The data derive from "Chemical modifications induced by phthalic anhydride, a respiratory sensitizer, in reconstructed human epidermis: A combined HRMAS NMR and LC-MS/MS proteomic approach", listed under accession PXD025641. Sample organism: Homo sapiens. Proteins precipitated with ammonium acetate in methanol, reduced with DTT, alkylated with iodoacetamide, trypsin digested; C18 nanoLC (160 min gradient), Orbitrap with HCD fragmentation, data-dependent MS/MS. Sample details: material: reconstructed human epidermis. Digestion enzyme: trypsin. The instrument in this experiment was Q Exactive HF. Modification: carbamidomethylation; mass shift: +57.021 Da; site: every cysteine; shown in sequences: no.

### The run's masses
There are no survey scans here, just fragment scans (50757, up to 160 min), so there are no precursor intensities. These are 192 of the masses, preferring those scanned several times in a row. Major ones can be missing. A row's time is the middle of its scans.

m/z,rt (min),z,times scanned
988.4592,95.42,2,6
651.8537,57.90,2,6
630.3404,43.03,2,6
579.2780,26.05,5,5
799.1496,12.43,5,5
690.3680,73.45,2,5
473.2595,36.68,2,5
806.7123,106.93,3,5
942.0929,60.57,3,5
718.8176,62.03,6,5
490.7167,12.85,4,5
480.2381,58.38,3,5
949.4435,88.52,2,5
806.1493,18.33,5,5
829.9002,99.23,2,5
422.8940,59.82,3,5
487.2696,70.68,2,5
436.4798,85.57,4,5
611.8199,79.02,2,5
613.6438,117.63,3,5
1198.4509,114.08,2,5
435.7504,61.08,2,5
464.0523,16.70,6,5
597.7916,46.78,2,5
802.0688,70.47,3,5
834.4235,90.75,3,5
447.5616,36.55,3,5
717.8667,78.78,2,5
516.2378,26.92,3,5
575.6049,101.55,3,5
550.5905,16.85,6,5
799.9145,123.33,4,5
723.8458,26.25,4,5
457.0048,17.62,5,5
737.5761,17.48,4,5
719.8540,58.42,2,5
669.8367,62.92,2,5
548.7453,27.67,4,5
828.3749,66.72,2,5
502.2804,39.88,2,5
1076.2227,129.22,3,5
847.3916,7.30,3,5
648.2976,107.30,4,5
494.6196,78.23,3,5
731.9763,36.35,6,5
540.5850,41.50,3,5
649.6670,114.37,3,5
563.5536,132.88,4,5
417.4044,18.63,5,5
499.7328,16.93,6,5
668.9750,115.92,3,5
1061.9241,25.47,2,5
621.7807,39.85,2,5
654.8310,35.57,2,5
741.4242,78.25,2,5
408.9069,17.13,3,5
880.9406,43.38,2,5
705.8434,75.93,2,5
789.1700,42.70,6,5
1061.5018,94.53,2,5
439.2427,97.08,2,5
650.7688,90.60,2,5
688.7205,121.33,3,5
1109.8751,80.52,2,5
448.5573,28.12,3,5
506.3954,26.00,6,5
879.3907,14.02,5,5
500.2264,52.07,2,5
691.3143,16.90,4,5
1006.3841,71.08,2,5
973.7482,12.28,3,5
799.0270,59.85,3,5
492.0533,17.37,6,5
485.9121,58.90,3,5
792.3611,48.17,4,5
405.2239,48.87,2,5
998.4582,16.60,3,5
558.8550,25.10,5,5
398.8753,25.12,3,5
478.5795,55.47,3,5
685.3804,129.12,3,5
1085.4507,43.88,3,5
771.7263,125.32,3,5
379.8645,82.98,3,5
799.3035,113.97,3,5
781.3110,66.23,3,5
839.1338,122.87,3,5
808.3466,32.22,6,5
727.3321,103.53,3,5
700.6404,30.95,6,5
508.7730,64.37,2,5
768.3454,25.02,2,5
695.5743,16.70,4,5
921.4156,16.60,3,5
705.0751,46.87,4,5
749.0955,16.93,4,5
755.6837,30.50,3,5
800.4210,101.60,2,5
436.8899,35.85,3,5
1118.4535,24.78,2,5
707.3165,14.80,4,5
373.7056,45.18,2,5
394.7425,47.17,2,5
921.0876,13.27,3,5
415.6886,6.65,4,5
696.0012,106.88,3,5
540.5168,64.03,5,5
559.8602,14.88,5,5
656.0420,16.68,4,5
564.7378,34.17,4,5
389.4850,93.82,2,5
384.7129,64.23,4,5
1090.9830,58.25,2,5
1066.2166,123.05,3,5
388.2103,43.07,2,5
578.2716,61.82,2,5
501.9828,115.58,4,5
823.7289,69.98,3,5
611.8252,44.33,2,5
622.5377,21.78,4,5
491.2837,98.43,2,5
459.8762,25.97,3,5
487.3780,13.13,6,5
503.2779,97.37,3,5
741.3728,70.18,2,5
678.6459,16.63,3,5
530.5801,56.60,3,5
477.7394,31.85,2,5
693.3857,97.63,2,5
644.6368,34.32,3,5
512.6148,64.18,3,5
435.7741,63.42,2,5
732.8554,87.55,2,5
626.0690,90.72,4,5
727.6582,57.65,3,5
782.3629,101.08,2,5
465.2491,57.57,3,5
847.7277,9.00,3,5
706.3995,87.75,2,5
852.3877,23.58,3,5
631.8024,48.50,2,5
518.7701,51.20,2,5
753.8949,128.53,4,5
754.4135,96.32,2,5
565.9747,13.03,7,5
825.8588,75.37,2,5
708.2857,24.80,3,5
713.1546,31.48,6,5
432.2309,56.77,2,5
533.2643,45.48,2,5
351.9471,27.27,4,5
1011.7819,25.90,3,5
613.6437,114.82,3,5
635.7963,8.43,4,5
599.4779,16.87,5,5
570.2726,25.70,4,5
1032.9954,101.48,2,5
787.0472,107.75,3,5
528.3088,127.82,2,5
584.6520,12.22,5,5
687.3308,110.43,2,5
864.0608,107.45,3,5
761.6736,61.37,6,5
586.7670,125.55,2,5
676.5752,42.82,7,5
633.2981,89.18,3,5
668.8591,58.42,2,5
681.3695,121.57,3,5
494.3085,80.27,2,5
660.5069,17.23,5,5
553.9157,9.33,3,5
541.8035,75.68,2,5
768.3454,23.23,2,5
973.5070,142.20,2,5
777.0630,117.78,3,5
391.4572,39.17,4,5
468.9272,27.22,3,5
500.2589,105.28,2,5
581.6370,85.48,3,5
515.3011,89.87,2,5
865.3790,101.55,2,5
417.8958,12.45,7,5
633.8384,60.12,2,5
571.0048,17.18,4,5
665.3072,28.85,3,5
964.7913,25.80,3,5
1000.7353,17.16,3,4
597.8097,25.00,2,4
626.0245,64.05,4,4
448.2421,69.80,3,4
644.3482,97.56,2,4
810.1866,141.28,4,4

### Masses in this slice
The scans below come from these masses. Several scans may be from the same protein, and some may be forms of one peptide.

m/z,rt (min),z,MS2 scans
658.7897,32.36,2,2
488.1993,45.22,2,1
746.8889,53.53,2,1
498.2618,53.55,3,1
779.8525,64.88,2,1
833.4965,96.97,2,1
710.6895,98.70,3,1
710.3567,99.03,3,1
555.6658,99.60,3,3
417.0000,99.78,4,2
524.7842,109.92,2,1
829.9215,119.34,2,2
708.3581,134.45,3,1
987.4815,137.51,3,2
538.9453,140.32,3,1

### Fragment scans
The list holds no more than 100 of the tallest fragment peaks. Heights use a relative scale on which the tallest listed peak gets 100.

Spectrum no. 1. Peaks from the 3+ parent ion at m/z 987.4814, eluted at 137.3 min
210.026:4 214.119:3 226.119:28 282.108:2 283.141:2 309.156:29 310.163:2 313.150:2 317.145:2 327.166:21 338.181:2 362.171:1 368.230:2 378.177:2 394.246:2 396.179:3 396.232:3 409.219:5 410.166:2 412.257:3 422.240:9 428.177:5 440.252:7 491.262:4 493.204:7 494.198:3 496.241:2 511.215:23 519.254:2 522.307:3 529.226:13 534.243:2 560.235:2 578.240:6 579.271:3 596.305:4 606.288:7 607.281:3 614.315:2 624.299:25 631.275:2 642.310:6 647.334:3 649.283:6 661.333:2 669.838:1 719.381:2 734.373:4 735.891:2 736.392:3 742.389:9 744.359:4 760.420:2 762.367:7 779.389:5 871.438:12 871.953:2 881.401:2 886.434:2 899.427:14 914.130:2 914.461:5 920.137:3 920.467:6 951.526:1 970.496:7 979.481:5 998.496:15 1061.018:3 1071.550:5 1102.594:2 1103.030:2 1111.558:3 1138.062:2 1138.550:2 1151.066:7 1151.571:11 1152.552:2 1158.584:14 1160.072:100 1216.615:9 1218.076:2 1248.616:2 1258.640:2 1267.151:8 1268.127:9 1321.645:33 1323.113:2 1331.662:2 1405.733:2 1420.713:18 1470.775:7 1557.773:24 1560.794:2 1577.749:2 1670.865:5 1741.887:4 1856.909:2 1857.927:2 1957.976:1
Peak assignments: 338.181 y2, 409.219 y3, 522.307 y4, 742.389 y6, 871.438 y7, 970.496 y8, 1071.550 y9, 1158.584 y10, 1321.645 y11, 661.333 y11++, 1420.713 y12, 1557.773 y13, 779.389 y13++, 1670.865 y14, 1741.887 y15, 1856.909 y16, 1957.976 y17, 979.481 y17++, 1061.018 y18++, 1111.558 y19++, 1160.072 y20++, 1216.615 y21++, 1267.151 y22++, 428.177 b4, 529.226 b5, 642.310 b6, 1138.550 b21++, 920.467 y16-NH3++, 1103.030 y19-NH3++, 1151.066 y20-H2O++, 1151.571 y20-NH3++, 1258.640 y22-NH3++, 282.108 b3-H2O, 410.166 b4-H2O, 511.215 b5-H2O, 624.299 b6-H2O, 762.367 b14-NH3++, 614.315 a6, 226.119 internal-PQ, 309.156 internal-PQT-H2O, 313.150 internal-SPQ, 327.166 internal-PQT, 362.171 internal-PTY, 440.252 internal-PQTI, 649.283 internal-PTYTDA, 1857.927 y16 isotope
Matches:
  DSPQTIPTYTDALHVYSTVEGYIAYR: secure
Source protein: Caspase-14 (CASP14, P31944)

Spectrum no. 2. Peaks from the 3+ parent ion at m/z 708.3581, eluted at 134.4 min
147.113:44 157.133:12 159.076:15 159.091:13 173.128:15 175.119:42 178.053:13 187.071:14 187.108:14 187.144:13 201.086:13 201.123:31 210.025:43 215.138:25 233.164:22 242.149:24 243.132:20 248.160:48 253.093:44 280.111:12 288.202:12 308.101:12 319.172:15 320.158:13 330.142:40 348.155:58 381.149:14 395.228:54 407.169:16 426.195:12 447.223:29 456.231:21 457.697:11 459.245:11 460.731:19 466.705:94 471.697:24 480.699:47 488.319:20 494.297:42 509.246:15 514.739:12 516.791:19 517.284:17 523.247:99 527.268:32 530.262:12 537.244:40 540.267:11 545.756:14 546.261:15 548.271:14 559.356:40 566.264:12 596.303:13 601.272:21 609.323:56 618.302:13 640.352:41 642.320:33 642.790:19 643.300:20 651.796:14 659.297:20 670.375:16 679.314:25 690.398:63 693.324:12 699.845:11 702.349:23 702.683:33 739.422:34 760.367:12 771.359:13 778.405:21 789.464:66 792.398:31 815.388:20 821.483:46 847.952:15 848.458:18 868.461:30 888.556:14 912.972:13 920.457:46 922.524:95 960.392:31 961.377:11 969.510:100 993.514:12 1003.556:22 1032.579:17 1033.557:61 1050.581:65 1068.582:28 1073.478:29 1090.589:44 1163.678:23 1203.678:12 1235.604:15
Peak assignments: 147.113 y1, 248.160 y2, 395.228 y3, 494.297 y4, 609.323 y5, 821.483 y7, 922.524 y8, 1050.581 y9, 253.093 b2, 381.149 b3, 509.246 b4, 566.264 b5, 407.169 b7++, 960.392 b8, 480.699 b8++, 1073.478 b9, 537.244 b9++, 601.272 b10++, 651.796 b11++, 815.388 b14++, 1032.579 y9-H2O, 1033.557 y9-NH3, 516.791 y9-H2O++, 517.284 y9-NH3++, 471.697 b8-H2O++, 642.790 b11-H2O++, 702.349 p-H2O+++, 702.683 p-NH3+++
Matches:
  HDQKGSCFIQTLVDVFTK: secure
Source protein: Caspase-14 (CASP14, P31944)

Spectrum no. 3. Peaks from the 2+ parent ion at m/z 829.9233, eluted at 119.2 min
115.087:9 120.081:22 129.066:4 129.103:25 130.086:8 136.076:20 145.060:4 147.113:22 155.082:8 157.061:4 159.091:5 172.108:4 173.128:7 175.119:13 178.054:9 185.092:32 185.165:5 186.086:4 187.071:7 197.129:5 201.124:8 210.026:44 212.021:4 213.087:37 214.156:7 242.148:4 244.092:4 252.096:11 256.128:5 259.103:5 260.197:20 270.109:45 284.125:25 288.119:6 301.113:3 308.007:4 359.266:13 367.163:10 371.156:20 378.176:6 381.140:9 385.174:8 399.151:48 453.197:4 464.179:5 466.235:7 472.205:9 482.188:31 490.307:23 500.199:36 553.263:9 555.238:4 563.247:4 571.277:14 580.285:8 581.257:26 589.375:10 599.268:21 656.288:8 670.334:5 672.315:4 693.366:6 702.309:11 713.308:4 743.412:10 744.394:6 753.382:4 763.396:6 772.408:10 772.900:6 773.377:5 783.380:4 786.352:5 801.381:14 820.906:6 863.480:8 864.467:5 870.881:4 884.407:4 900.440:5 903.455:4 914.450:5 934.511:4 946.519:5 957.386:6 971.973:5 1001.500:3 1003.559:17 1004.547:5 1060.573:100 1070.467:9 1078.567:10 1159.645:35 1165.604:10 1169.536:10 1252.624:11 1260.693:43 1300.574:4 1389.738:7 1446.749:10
Peak assignments: 147.113 y1, 260.197 y2, 359.266 y3, 490.307 y4, 589.375 y5, 1003.559 y9, 1060.573 y10, 1159.645 y11, 1260.693 y12, 1389.738 y13, 1446.749 y14, 772.408 y15++, 213.087 b2, 270.109 b3, 399.151 b4, 500.199 b5, 599.268 b6, 656.288 b7, 713.308 b8, 957.386 b10, 1070.467 b11, 1169.536 b12, 1300.574 b13, 129.103 y1-H2O, 130.086 y1-NH3, 763.396 y15-H2O++, 252.096 b3-H2O, 381.140 b4-H2O, 482.188 b5-H2O, 581.257 b6-H2O, 185.092 a2, 371.156 a4, 472.205 a5, 571.277 a6, 155.082 internal-PG, 173.128 internal-TV-CO, 187.071 internal-GE, 201.124 internal-TV, 284.125 internal-PGE, 288.119 internal-GET, 385.174 internal-PGET
Matches:
  DPGETVGGDEIVMVIK: secure
Source protein: Caspase-14 (CASP14, P31944)

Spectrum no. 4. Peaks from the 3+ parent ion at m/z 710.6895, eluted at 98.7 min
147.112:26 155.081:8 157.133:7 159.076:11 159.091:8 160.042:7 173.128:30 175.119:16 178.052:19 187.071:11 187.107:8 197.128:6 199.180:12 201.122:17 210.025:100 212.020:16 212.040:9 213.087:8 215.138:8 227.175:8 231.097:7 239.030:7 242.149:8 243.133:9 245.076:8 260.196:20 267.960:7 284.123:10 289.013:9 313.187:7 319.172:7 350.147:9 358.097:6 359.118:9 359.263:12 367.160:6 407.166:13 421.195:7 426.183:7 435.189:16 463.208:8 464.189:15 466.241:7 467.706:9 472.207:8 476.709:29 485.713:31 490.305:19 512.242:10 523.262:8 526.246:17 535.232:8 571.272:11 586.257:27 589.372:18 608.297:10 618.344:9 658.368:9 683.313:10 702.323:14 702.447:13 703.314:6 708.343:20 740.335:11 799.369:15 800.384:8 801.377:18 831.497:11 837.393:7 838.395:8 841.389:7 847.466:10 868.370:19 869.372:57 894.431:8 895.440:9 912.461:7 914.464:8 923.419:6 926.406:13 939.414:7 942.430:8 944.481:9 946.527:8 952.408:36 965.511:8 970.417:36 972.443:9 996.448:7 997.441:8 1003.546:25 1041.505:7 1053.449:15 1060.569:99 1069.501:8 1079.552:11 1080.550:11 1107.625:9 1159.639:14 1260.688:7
Peak assignments: 147.112 y1, 260.196 y2, 359.263 y3, 490.305 y4, 589.372 y5, 831.497 y7, 946.527 y8, 1003.546 y9, 1060.569 y10, 1159.639 y11, 1260.688 y12, 187.071 b2, 586.257 b5, 683.313 b6, 740.335 b7, 869.372 b8, 435.189 b8++, 970.417 b9, 485.713 b9++, 1069.501 b10, 426.183 b8-H2O++, 952.408 b9-H2O, 476.709 b9-H2O++, 526.246 b10-H2O++, 159.076 a2, 942.430 a9, 155.081 internal-PG, 173.128 internal-TV-CO, 201.122 internal-TV, 213.087 internal-DP, 215.138 internal-EI-CO, 231.097 internal-ET, 243.133 internal-EI, 245.076 internal-DE, 284.123 internal-PGE, 359.118 internal-GGDE
Matches:
  GEQRDPGETVGGDEIVMVIK as its M+1 isotope: secure
Source protein: Caspase-14 (CASP14, P31944)

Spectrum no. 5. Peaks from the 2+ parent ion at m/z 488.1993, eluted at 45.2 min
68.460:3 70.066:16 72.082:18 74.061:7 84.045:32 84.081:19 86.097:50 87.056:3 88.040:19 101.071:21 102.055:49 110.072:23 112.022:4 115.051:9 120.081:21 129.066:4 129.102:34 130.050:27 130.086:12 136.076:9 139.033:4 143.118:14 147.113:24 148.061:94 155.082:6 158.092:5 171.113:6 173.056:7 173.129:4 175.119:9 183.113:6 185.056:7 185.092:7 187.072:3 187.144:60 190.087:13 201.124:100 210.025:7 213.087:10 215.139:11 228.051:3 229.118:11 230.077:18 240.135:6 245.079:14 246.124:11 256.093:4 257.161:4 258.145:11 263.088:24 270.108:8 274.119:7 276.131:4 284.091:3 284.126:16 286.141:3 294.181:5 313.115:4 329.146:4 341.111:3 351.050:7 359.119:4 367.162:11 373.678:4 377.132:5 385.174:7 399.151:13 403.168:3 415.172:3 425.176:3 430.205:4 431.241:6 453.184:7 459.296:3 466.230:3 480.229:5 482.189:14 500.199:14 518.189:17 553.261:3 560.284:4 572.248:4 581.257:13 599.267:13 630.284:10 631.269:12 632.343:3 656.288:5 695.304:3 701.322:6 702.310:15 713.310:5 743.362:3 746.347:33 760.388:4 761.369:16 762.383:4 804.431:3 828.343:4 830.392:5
Against scan 3, the neutral mass is about 683.45 Da lighter. Shared peaks include scan 3's b2, b3, b4, b5, b6, b7 and b8. Moved by the same mass: that scan's y10 to 377.132 (y4 here).
Peak assignments: 148.061 y1, 263.088 y2, 377.132 y4, 213.087 b2, 270.108 b3, 399.151 b4, 500.199 b5, 599.267 b6, 656.288 b7, 713.310 b8, 828.343 b9, 130.050 y1-H2O, 245.079 y2-H2O, 359.119 y4-H2O, 482.189 b5-H2O, 581.257 b6-H2O, 695.304 b8-H2O, 88.040 a1, 185.092 a2, 230.077 internal-GGD, 240.135 internal-TVG-H2O, 258.145 internal-TVG, 284.126 internal-PGE, 329.146 internal-VGGD, 385.174 internal-PGET, 70.066 P immonium, 72.082 V immonium, 74.061 T immonium, 84.045 E-H2O immonium, 102.055 E immonium
Matches:
  DPGETVGGDE: secure
Source protein: Caspase-14 (CASP14, P31944)

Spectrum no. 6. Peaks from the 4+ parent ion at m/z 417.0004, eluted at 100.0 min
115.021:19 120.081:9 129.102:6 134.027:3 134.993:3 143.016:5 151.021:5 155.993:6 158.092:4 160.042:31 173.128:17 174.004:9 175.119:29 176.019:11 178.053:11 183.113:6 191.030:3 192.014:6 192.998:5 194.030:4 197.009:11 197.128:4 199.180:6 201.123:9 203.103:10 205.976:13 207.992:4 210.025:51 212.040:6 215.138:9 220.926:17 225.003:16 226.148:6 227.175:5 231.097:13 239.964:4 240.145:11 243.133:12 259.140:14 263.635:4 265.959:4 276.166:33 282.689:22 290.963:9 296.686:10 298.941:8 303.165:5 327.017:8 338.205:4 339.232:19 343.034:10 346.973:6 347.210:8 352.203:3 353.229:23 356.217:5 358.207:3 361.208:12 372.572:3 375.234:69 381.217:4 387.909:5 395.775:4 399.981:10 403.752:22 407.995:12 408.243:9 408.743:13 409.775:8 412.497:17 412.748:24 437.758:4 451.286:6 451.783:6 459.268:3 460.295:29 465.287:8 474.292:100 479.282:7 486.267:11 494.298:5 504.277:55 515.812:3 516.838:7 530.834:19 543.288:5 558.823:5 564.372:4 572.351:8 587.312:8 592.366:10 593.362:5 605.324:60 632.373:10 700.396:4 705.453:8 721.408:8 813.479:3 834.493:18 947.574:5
Peak assignments: 175.119 y1, 276.166 y2, 375.234 y3, 504.277 y4, 605.324 y5, 303.165 y5++, 479.282 b4, 240.145 b4++, 592.366 b5, 296.686 b5++, 705.453 b6, 353.229 b6++, 834.493 b7, 947.574 b8, 474.292 b8++, 530.834 b9++, 387.909 b10+++, 158.092 y1-NH3, 259.140 y2-NH3, 358.207 y3-NH3, 486.267 y4-H2O, 587.312 y5-H2O, 700.396 y6-H2O, 813.479 y7-H2O, 408.743 b7-H2O++, 465.287 b8-H2O++, 572.351 b10-H2O++, 451.286 a4, 564.372 a5, 412.497 p-H2O++++, 412.748 p-NH3++++, 173.128 internal-VT-CO, 183.113 internal-VT-H2O, 197.128 internal-LT-H2O, 199.180 internal-IL-CO, 201.123 internal-VT, 203.103 internal-TE-CO, 215.138 internal-LT, 227.175 internal-IL, 231.097 internal-TE, 243.133 internal-LE, 338.205 internal-ILE-H2O, 356.217 internal-ILE
Matches:
  RKGHILELLTEVTR: secure
Source protein: Caspase-14 (CASP14, P31944)

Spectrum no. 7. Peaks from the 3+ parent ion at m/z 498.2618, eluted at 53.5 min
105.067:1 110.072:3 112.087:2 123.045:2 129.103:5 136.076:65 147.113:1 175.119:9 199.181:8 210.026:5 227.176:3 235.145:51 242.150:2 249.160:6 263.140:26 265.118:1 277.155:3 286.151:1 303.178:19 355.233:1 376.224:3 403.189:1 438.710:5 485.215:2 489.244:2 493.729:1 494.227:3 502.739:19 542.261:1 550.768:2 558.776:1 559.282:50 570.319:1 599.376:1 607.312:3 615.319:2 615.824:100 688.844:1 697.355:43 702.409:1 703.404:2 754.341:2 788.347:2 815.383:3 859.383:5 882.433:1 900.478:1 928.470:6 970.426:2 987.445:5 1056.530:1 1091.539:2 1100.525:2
Peak assignments: 175.119 y1, 303.178 y2, 489.244 y4, 403.189 y6++, 438.710 y7++, 502.739 y8++, 559.282 y9++, 615.824 y10++, 697.355 y11++, 263.140 b2, 376.224 b3, 286.151 y2-NH3, 788.347 y6-NH3, 859.383 y7-NH3, 987.445 y8-NH3, 493.729 y8-H2O++, 494.227 y8-NH3++, 1100.525 y9-NH3, 550.768 y9-NH3++, 607.312 y10-NH3++, 688.844 y11-NH3++, 235.145 a2, 199.181 internal-II-CO, 227.176 internal-II, 242.150 internal-IQ, 249.160 internal-YI-CO, 277.155 internal-YI, 355.233 internal-IIQ, 112.087 R-NH3 immonium, 136.076 Y immonium
Matches:
  VYIIQACRGEQR: secure
Source protein: Caspase-14 (CASP14, P31944)

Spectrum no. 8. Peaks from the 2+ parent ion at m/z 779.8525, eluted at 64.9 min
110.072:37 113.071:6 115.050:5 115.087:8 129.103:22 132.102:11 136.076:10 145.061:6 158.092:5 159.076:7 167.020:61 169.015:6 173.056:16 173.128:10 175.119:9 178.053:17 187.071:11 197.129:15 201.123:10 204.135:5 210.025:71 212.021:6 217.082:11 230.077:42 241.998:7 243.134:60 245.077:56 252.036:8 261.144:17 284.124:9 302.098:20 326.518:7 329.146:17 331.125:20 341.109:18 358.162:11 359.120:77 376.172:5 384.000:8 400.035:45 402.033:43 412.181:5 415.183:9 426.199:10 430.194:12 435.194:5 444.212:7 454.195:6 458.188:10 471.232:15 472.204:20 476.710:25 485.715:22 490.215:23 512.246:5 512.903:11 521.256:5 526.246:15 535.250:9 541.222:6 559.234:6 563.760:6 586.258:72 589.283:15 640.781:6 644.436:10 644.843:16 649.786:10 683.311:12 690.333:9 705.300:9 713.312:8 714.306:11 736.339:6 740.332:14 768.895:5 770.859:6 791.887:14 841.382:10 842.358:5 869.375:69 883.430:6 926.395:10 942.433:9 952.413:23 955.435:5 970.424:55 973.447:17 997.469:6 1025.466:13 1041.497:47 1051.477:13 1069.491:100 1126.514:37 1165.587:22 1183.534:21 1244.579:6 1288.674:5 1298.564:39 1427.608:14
Peak assignments: 132.102 y1, 261.144 y2, 376.172 y3, 490.215 y5, 589.283 y6, 690.333 y7, 973.447 y10, 1244.579 y12, 187.071 b2, 471.232 b4, 586.258 b5, 683.311 b6, 740.332 b7, 869.375 b8, 435.194 b8++, 970.424 b9, 485.715 b9++, 1069.491 b10, 535.250 b10++, 1126.514 b11, 563.760 b11++, 1183.534 b12, 1298.564 b13, 649.786 b13++, 1427.608 b14, 714.306 b14++, 243.134 y2-H2O, 358.162 y3-H2O, 415.183 y4-H2O, 472.204 y5-H2O, 955.435 y10-H2O, 952.413 b9-H2O, 476.710 b9-H2O++, 1051.477 b10-H2O, 526.246 b10-H2O++, 640.781 b13-H2O++, 705.300 b14-H2O++, 159.076 a2, 841.382 a8, 942.433 a9, 1041.497 a10, 115.050 internal-GG, 145.061 internal-GD-CO, 173.056 internal-GD, 173.128 internal-TV-CO, 201.123 internal-TV, 217.082 internal-DE-CO, 230.077 internal-GGD, 245.077 internal-DE, 284.124 internal-PGE, 302.098 internal-GDE, 329.146 internal-VGGD, 359.120 internal-GGDE
Matches:
  GEQRDPGETVGGDEI: secure
Source protein: Caspase-14 (CASP14, P31944)

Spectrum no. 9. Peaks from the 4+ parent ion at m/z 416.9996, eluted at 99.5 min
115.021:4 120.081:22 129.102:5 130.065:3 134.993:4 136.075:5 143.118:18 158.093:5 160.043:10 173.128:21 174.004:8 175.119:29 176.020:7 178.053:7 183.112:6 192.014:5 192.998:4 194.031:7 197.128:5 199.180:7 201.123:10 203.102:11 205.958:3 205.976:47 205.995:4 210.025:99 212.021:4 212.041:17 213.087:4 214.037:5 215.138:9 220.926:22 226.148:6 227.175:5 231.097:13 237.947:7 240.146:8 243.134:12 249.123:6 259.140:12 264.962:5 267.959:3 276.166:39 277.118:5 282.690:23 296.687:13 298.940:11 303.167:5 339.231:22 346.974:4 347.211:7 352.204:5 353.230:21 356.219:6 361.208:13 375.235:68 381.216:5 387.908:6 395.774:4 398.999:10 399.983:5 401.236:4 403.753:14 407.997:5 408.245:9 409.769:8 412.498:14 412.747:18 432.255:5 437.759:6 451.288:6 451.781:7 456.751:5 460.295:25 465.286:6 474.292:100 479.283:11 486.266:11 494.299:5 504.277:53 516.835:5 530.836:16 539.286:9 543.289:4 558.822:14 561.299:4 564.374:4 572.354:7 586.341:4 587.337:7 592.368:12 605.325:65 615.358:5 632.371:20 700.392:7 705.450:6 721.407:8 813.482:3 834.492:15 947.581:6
The same precursor as scan 6. Recurring here: scan 6's b9++, b10+++, y1, y2, y3, y4, y5 and y5++.
Peak assignments: 175.119 y1, 276.166 y2, 375.235 y3, 504.277 y4, 605.325 y5, 303.167 y5++, 479.283 b4, 240.146 b4++, 592.368 b5, 296.687 b5++, 705.450 b6, 353.230 b6++, 834.492 b7, 947.581 b8, 474.292 b8++, 530.836 b9++, 387.908 b10+++, 158.093 y1-NH3, 259.140 y2-NH3, 486.266 y4-H2O, 700.392 y6-H2O, 813.482 y7-H2O, 465.286 b8-H2O++, 572.354 b10-H2O++, 451.288 a4, 564.374 a5, 412.498 p-H2O++++, 412.747 p-NH3++++, 173.128 internal-VT-CO, 183.112 internal-VT-H2O, 197.128 internal-LT-H2O, 199.180 internal-IL-CO, 201.123 internal-VT, 203.102 internal-TE-CO, 213.087 internal-TE-H2O, 215.138 internal-LT, 227.175 internal-IL, 231.097 internal-TE, 243.134 internal-LE, 356.219 internal-ILE
Matches:
  RKGHILELLTEVTR: secure
Source protein: Caspase-14 (CASP14, P31944)

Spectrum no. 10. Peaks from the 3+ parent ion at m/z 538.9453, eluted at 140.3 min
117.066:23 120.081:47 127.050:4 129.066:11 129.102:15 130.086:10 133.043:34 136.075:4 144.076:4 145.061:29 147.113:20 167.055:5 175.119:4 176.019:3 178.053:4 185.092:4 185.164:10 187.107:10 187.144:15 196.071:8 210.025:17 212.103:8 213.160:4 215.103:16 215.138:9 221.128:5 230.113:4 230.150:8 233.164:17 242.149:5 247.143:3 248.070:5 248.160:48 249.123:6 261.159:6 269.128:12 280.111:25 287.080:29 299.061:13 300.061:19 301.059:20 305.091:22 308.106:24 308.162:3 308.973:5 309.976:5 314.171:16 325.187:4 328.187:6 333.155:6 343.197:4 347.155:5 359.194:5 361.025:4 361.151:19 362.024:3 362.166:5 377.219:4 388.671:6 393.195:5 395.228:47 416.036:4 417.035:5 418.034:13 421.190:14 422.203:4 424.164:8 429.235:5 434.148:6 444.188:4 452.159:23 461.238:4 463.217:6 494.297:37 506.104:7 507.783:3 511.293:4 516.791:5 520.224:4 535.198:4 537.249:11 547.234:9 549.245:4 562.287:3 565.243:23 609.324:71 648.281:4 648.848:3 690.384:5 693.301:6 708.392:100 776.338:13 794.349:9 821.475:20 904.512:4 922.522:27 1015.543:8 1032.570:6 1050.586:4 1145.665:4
Relative to scan 2, the neutral mass is about 508.24 Da lighter. Recurring here: scan 2's y1, y2, y3, y4, y5, y7, y8 and y9. Shifted by that mass: scan 2's b8 to 452.159 (b4 here), b9 to 565.243 (b5 here).
Peak assignments: 147.113 y1, 248.160 y2, 395.228 y3, 494.297 y4, 609.324 y5, 708.392 y6, 821.475 y7, 922.522 y8, 1050.586 y9, 145.061 b2, 305.091 b3, 452.159 b4, 565.243 b5, 693.301 b6, 794.349 b7, 129.102 y1-H2O, 130.086 y1-NH3, 230.150 y2-H2O, 377.219 y3-H2O, 690.384 y6-H2O, 904.512 y8-H2O, 1032.570 y9-H2O, 516.791 y9-H2O++, 1145.665 y10-H2O, 127.050 b2-H2O, 287.080 b3-H2O, 434.148 b4-H2O, 547.234 b5-H2O, 776.338 b7-H2O, 117.066 a2, 424.164 a4, 537.249 a5, 185.164 internal-LV-CO, 187.107 internal-VD-CO, 187.144 internal-TL-CO, 212.103 internal-QT-H2O, 213.160 internal-LV, 215.103 internal-VD, 215.138 internal-TL, 221.128 internal-FT-CO, 230.113 internal-QT, 233.164 internal-FI-CO, 242.149 internal-IQ, 247.143 internal-VF, 248.070 internal-SC, 249.123 internal-FT, 261.159 internal-FI, 280.111 internal-CF-CO, 308.106 internal-CF, 314.171 internal-VDV, 325.187 internal-IQT-H2O, 328.187 internal-LVD, 343.197 internal-IQT, 421.190 internal-CFI, 429.235 internal-TLVD, 461.238 internal-VDVF, 463.217 internal-DVFT, 549.245 internal-CFIQ, 120.081 F immonium, 133.043 C(cam) immonium
Matches:
  GSCFIQTLVDVFTK: secure
Source protein: Caspase-14 (CASP14, P31944)

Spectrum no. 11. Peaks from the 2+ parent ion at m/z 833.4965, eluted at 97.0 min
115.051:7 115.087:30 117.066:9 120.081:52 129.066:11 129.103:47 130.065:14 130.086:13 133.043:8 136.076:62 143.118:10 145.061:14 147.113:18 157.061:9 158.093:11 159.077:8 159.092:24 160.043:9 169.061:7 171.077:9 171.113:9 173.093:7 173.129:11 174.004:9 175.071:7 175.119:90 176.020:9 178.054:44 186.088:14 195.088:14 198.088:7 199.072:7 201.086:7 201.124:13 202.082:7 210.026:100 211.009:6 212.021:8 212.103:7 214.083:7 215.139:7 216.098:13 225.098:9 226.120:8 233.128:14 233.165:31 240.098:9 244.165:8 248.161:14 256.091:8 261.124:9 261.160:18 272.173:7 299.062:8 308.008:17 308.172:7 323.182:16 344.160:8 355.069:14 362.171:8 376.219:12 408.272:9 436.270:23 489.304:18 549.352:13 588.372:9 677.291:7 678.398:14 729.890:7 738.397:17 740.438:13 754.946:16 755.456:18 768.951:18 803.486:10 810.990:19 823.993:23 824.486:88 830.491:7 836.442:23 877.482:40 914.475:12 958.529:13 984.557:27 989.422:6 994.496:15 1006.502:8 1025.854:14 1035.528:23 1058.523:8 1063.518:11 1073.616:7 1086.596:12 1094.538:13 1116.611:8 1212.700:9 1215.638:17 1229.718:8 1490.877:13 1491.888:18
Peak assignments: 175.119 y1, 1229.718 y10, 740.438 y12++, 768.951 y13++, 323.182 b3, 436.270 b4, 549.352 b5, 678.398 b6, 1490.877 b13, 158.093 y1-NH3, 1212.700 y10-NH3, 408.272 a4, 823.993 p-H2O++, 824.486 p-NH3++, 308.172 internal-GHI, 1491.888 b13 isotope
Matches:
  KGHILELLTEVTRR as its M+1 isotope: secure
Source protein: Caspase-14 (CASP14, P31944)

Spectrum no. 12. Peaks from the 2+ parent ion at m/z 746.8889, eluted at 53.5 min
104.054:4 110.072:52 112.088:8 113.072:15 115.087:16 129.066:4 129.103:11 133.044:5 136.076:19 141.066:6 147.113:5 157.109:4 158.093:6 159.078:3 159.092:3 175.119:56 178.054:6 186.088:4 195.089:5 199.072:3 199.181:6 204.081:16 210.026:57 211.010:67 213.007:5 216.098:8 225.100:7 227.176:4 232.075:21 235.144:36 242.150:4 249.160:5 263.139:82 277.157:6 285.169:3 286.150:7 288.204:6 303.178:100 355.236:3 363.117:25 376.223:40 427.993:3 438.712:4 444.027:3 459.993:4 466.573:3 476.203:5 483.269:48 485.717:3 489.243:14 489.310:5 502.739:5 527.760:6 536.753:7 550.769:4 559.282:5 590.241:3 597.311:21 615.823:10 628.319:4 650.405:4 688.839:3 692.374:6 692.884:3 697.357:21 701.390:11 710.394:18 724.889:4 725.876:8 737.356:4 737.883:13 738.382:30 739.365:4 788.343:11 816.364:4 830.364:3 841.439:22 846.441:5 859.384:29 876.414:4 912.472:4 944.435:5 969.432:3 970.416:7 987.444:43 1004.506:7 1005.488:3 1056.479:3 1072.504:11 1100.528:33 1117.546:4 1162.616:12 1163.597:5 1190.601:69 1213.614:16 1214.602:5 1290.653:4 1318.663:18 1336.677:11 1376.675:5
The same neutral mass as scan 7, in a different charge state and at about the same time. Shared peaks include that scan's y1, y2, y4, y7++, y8++, y9++, y10++ and y11++.
Peak assignments: 175.119 y1, 303.178 y2, 489.243 y4, 876.414 y7, 438.712 y7++, 502.739 y8++, 1117.546 y9, 559.282 y9++, 615.823 y10++, 697.357 y11++, 263.139 b2, 376.223 b3, 489.310 b4, 1190.601 b10, 1318.663 b11, 157.109 y1-H2O, 158.093 y1-NH3, 285.169 y2-H2O, 286.150 y2-NH3, 628.319 y5-NH3, 788.343 y6-NH3, 859.384 y7-NH3, 987.444 y8-NH3, 1100.528 y9-NH3, 550.769 y9-NH3++, 1213.614 y10-NH3, 1376.675 y11-NH3, 688.839 y11-NH3++, 235.144 a2, 737.883 p-H2O++, 738.382 p-NH3++, 199.181 internal-II-CO, 204.081 internal-AC-CO, 227.176 internal-II, 232.075 internal-AC, 242.150 internal-IQ, 249.160 internal-YI-CO, 277.157 internal-YI, 355.236 internal-IIQ, 112.088 R-NH3 immonium, 133.044 C(cam) immonium, 136.076 Y immonium
Matches:
  VYIIQACRGEQR: secure
Source protein: Caspase-14 (CASP14, P31944)

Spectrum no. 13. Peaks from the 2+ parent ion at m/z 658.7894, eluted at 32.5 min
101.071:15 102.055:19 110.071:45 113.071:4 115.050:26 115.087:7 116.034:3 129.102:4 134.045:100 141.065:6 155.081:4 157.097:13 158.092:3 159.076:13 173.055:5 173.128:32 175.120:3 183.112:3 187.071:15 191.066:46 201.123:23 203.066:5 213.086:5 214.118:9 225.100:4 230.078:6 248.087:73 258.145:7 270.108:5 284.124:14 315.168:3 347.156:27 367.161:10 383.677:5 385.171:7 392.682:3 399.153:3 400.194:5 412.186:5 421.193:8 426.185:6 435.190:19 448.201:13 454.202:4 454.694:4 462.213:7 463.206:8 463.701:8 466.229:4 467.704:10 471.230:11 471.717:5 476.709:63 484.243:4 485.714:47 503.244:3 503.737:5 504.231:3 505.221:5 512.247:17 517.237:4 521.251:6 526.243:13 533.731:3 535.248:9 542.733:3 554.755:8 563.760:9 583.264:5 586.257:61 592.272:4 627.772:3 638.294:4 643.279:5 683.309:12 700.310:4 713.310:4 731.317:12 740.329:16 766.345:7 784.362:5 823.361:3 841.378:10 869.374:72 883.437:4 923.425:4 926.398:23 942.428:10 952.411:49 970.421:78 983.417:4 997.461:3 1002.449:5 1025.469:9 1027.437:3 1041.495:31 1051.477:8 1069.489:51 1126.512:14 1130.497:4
Relative to scan 8, this peptide measures about 242.13 Da lighter. The peaks in common include scan 8's b8, b8++, b9, b9++, b10, b10++, b11 and b11++. Shifted by that mass: that scan's y3 to 134.045 (y1 here), y5 to 248.087 (y3 here), y6 to 347.156 (y4 here), y7 to 448.201 (y5 here), y10 to 731.317 (y8 here).
Peak assignments: 134.045 y1, 191.066 y2, 248.087 y3, 347.156 y4, 448.201 y5, 731.317 y8, 1002.449 y10, 1130.497 y11, 187.071 b2, 471.230 b4, 586.257 b5, 683.309 b6, 740.329 b7, 869.374 b8, 435.190 b8++, 970.421 b9, 485.714 b9++, 1069.489 b10, 535.248 b10++, 1126.512 b11, 563.760 b11++, 592.272 b12++, 116.034 y1-H2O, 173.055 y2-H2O, 230.078 y3-H2O, 713.310 y8-H2O, 454.202 b4-NH3, 426.185 b8-H2O++, 952.411 b9-H2O, 476.709 b9-H2O++, 1051.477 b10-H2O, 526.243 b10-H2O++, 554.755 b11-H2O++, 583.264 b12-H2O++, 159.076 a2, 841.378 a8, 942.428 a9, 1041.495 a10, 115.050 internal-GG, 129.102 internal-VG-CO, 155.081 internal-PG, 157.097 internal-VG, 173.128 internal-TV-CO, 183.112 internal-TV-H2O, 201.123 internal-TV, 213.086 internal-DP, 214.118 internal-VGG, 258.145 internal-TVG, 270.108 internal-DPG, 284.124 internal-PGE, 315.168 internal-TVGG, 385.171 internal-PGET, 399.153 internal-DPGE, 400.194 internal-QRD, 484.243 internal-PGETV, 101.071 Q immonium, 102.055 E immonium
Matches:
  GEQRDPGETVGGD: secure
Source protein: Caspase-14 (CASP14, P31944)

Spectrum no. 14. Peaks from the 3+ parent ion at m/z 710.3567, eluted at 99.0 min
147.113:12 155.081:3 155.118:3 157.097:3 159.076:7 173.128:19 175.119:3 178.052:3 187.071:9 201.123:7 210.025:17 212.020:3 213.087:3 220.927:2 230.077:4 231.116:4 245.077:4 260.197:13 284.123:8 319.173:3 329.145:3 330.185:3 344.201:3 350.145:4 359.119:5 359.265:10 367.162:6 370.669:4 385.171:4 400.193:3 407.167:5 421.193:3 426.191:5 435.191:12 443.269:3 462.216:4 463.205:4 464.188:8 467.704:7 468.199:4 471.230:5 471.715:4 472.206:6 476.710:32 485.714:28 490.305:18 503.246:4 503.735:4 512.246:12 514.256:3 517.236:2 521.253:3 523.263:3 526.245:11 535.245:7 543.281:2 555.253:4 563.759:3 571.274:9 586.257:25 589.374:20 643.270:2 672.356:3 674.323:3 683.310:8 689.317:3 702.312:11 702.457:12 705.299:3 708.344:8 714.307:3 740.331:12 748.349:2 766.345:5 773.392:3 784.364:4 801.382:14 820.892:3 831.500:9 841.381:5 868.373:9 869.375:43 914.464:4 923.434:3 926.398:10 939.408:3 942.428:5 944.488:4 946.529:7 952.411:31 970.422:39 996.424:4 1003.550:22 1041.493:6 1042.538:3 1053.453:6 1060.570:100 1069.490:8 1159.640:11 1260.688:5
Compared with scan 3, the neutral mass is about 470.22 Da heavier. Shared peaks include scan 3's y2, y3, y4, y5, y9, y10, y11 and y12. Shifted by that mass: scan 3's b2 to 683.310 (b6 here), b3 to 740.331 (b7 here), b4 to 869.375 (b8 here), b5 to 970.422 (b9 here), b6 to 1069.490 (b10 here).
Peak assignments: 147.113 y1, 260.197 y2, 359.265 y3, 490.305 y4, 589.374 y5, 702.457 y6, 831.500 y7, 946.529 y8, 1003.550 y9, 1060.570 y10, 1159.640 y11, 1260.688 y12, 187.071 b2, 471.230 b4, 586.257 b5, 683.310 b6, 740.331 b7, 370.669 b7++, 869.375 b8, 435.191 b8++, 970.422 b9, 485.714 b9++, 1069.490 b10, 535.245 b10++, 563.759 b11++, 714.307 b14++, 952.411 b9-H2O, 476.710 b9-H2O++, 526.245 b10-H2O++, 705.299 b14-H2O++, 159.076 a2, 841.381 a8, 942.428 a9, 1041.493 a10, 155.081 internal-PG, 157.097 internal-VG, 173.128 internal-TV-CO, 201.123 internal-TV, 213.087 internal-DP, 230.077 internal-GGD, 231.116 internal-VM, 245.077 internal-DE, 284.123 internal-PGE, 329.145 internal-VGGD, 330.185 internal-VMV, 344.201 internal-IVM, 359.119 internal-GGDE, 385.171 internal-PGET, 400.193 internal-QRD, 443.269 internal-IVMV
Matches:
  GEQRDPGETVGGDEIVMVIK: secure
Source protein: Caspase-14 (CASP14, P31944)

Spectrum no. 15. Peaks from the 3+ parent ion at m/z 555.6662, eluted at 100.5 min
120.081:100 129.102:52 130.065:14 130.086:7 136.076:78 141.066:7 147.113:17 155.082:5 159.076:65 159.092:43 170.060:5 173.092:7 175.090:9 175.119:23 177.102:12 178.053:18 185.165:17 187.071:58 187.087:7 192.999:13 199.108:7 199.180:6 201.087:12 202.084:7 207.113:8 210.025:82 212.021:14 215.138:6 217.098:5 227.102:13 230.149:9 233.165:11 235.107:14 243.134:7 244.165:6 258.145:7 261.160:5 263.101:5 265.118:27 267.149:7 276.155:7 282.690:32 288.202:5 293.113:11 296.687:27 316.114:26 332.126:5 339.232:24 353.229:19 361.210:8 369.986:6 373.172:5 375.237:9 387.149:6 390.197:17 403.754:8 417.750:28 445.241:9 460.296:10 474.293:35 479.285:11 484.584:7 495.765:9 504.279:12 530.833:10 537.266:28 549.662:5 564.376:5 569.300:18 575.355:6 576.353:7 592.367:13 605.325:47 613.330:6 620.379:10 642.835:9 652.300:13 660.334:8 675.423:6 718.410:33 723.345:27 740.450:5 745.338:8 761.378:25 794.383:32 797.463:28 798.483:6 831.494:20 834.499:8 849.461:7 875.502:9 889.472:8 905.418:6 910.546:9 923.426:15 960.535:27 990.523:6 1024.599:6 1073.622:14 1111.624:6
Same neutral mass as scan 6, at another charge. Recurring here: that scan's b6++, b7, b8++, b9++, y1, y3, y4 and y5.
Peak assignments: 175.119 y1, 375.237 y3, 504.279 y4, 605.325 y5, 718.410 y6, 831.494 y7, 960.535 y8, 1073.622 y9, 479.285 b4, 592.367 b5, 296.687 b5++, 353.229 b6++, 834.499 b7, 417.750 b7++, 474.293 b8++, 530.833 b9++, 564.376 a5, 549.662 p-H2O+++
Matches:
  RKGHILELLTEVTR: secure
Source protein: Caspase-14 (CASP14, P31944)

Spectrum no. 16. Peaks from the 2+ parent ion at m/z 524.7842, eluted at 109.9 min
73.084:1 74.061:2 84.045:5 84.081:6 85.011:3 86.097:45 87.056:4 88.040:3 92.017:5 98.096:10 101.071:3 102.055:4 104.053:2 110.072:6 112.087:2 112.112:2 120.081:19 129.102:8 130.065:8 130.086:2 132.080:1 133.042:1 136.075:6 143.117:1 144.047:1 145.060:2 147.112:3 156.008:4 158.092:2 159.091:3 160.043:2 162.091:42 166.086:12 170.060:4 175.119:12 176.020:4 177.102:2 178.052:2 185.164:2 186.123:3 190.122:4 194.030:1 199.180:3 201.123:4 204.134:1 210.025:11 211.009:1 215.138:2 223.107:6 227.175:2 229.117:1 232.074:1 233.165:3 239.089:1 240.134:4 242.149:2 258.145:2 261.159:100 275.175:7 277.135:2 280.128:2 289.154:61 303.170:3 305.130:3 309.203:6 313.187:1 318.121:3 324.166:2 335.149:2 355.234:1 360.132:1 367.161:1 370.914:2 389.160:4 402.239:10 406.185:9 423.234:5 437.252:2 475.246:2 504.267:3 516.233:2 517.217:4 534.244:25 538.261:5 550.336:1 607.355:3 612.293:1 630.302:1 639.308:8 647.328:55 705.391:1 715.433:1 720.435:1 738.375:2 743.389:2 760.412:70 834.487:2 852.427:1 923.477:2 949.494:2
Peak assignments: 175.119 y1, 335.149 y2, 406.185 y3, 534.244 y4, 647.328 y5, 324.166 y5++, 760.412 y6, 923.477 y7, 289.154 b2, 402.239 b3, 158.092 y1-NH3, 318.121 y2-NH3, 389.160 y3-NH3, 516.233 y4-H2O, 517.217 y4-NH3, 630.302 y5-NH3, 743.389 y6-NH3, 98.096 a1, 261.159 a2, 199.180 internal-II-CO, 227.175 internal-II, 232.074 internal-AC, 242.149 internal-IQ, 313.187 internal-IQA, 355.234 internal-IIQ, 360.132 internal-QAC, 84.045 Q-NH3 immonium, 86.097 L/I immonium, 101.071 Q immonium, 112.087 R-NH3 immonium, 133.042 C(cam) immonium, 136.075 Y immonium
Matches:
  [Delta:H(2)C(2)]-VYIIQACR: favoured
Source protein: Caspase-14 (CASP14, P31944), if the peptide is right

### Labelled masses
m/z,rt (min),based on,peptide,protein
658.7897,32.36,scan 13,GEQRDPGETVGGD,CASP14
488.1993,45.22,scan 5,DPGETVGGDE,CASP14
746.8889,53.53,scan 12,VYIIQACRGEQR,CASP14
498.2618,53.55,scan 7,VYIIQACRGEQR,CASP14
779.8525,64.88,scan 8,GEQRDPGETVGGDEI,CASP14
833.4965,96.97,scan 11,KGHILELLTEVTRR as its M+1 isotope,CASP14
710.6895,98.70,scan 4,GEQRDPGETVGGDEIVMVIK as its M+1 isotope,CASP14
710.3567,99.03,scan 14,GEQRDPGETVGGDEIVMVIK,CASP14
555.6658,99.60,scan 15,RKGHILELLTEVTR,CASP14
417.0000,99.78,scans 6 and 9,RKGHILELLTEVTR,CASP14
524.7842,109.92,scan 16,[Delta:H(2)C(2)]-VYIIQACR (uncertain),"CASP14, if the peptide is right"
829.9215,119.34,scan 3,DPGETVGGDEIVMVIK,CASP14
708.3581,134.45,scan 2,HDQKGSCFIQTLVDVFTK,CASP14
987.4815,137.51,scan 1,DSPQTIPTYTDALHVYSTVEGYIAYR,CASP14
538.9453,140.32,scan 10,GSCFIQTLVDVFTK,CASP14

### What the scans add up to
- Scans 1, 2, 3, 4, 5, 6, 7, 8, 9, 10, 11, 12, 13, 14 and 15: 11 peptides of Caspase-14 (CASP14, P31944). These scans cover residues 126-212 of its 242 residues. Scan 16 may belong here too.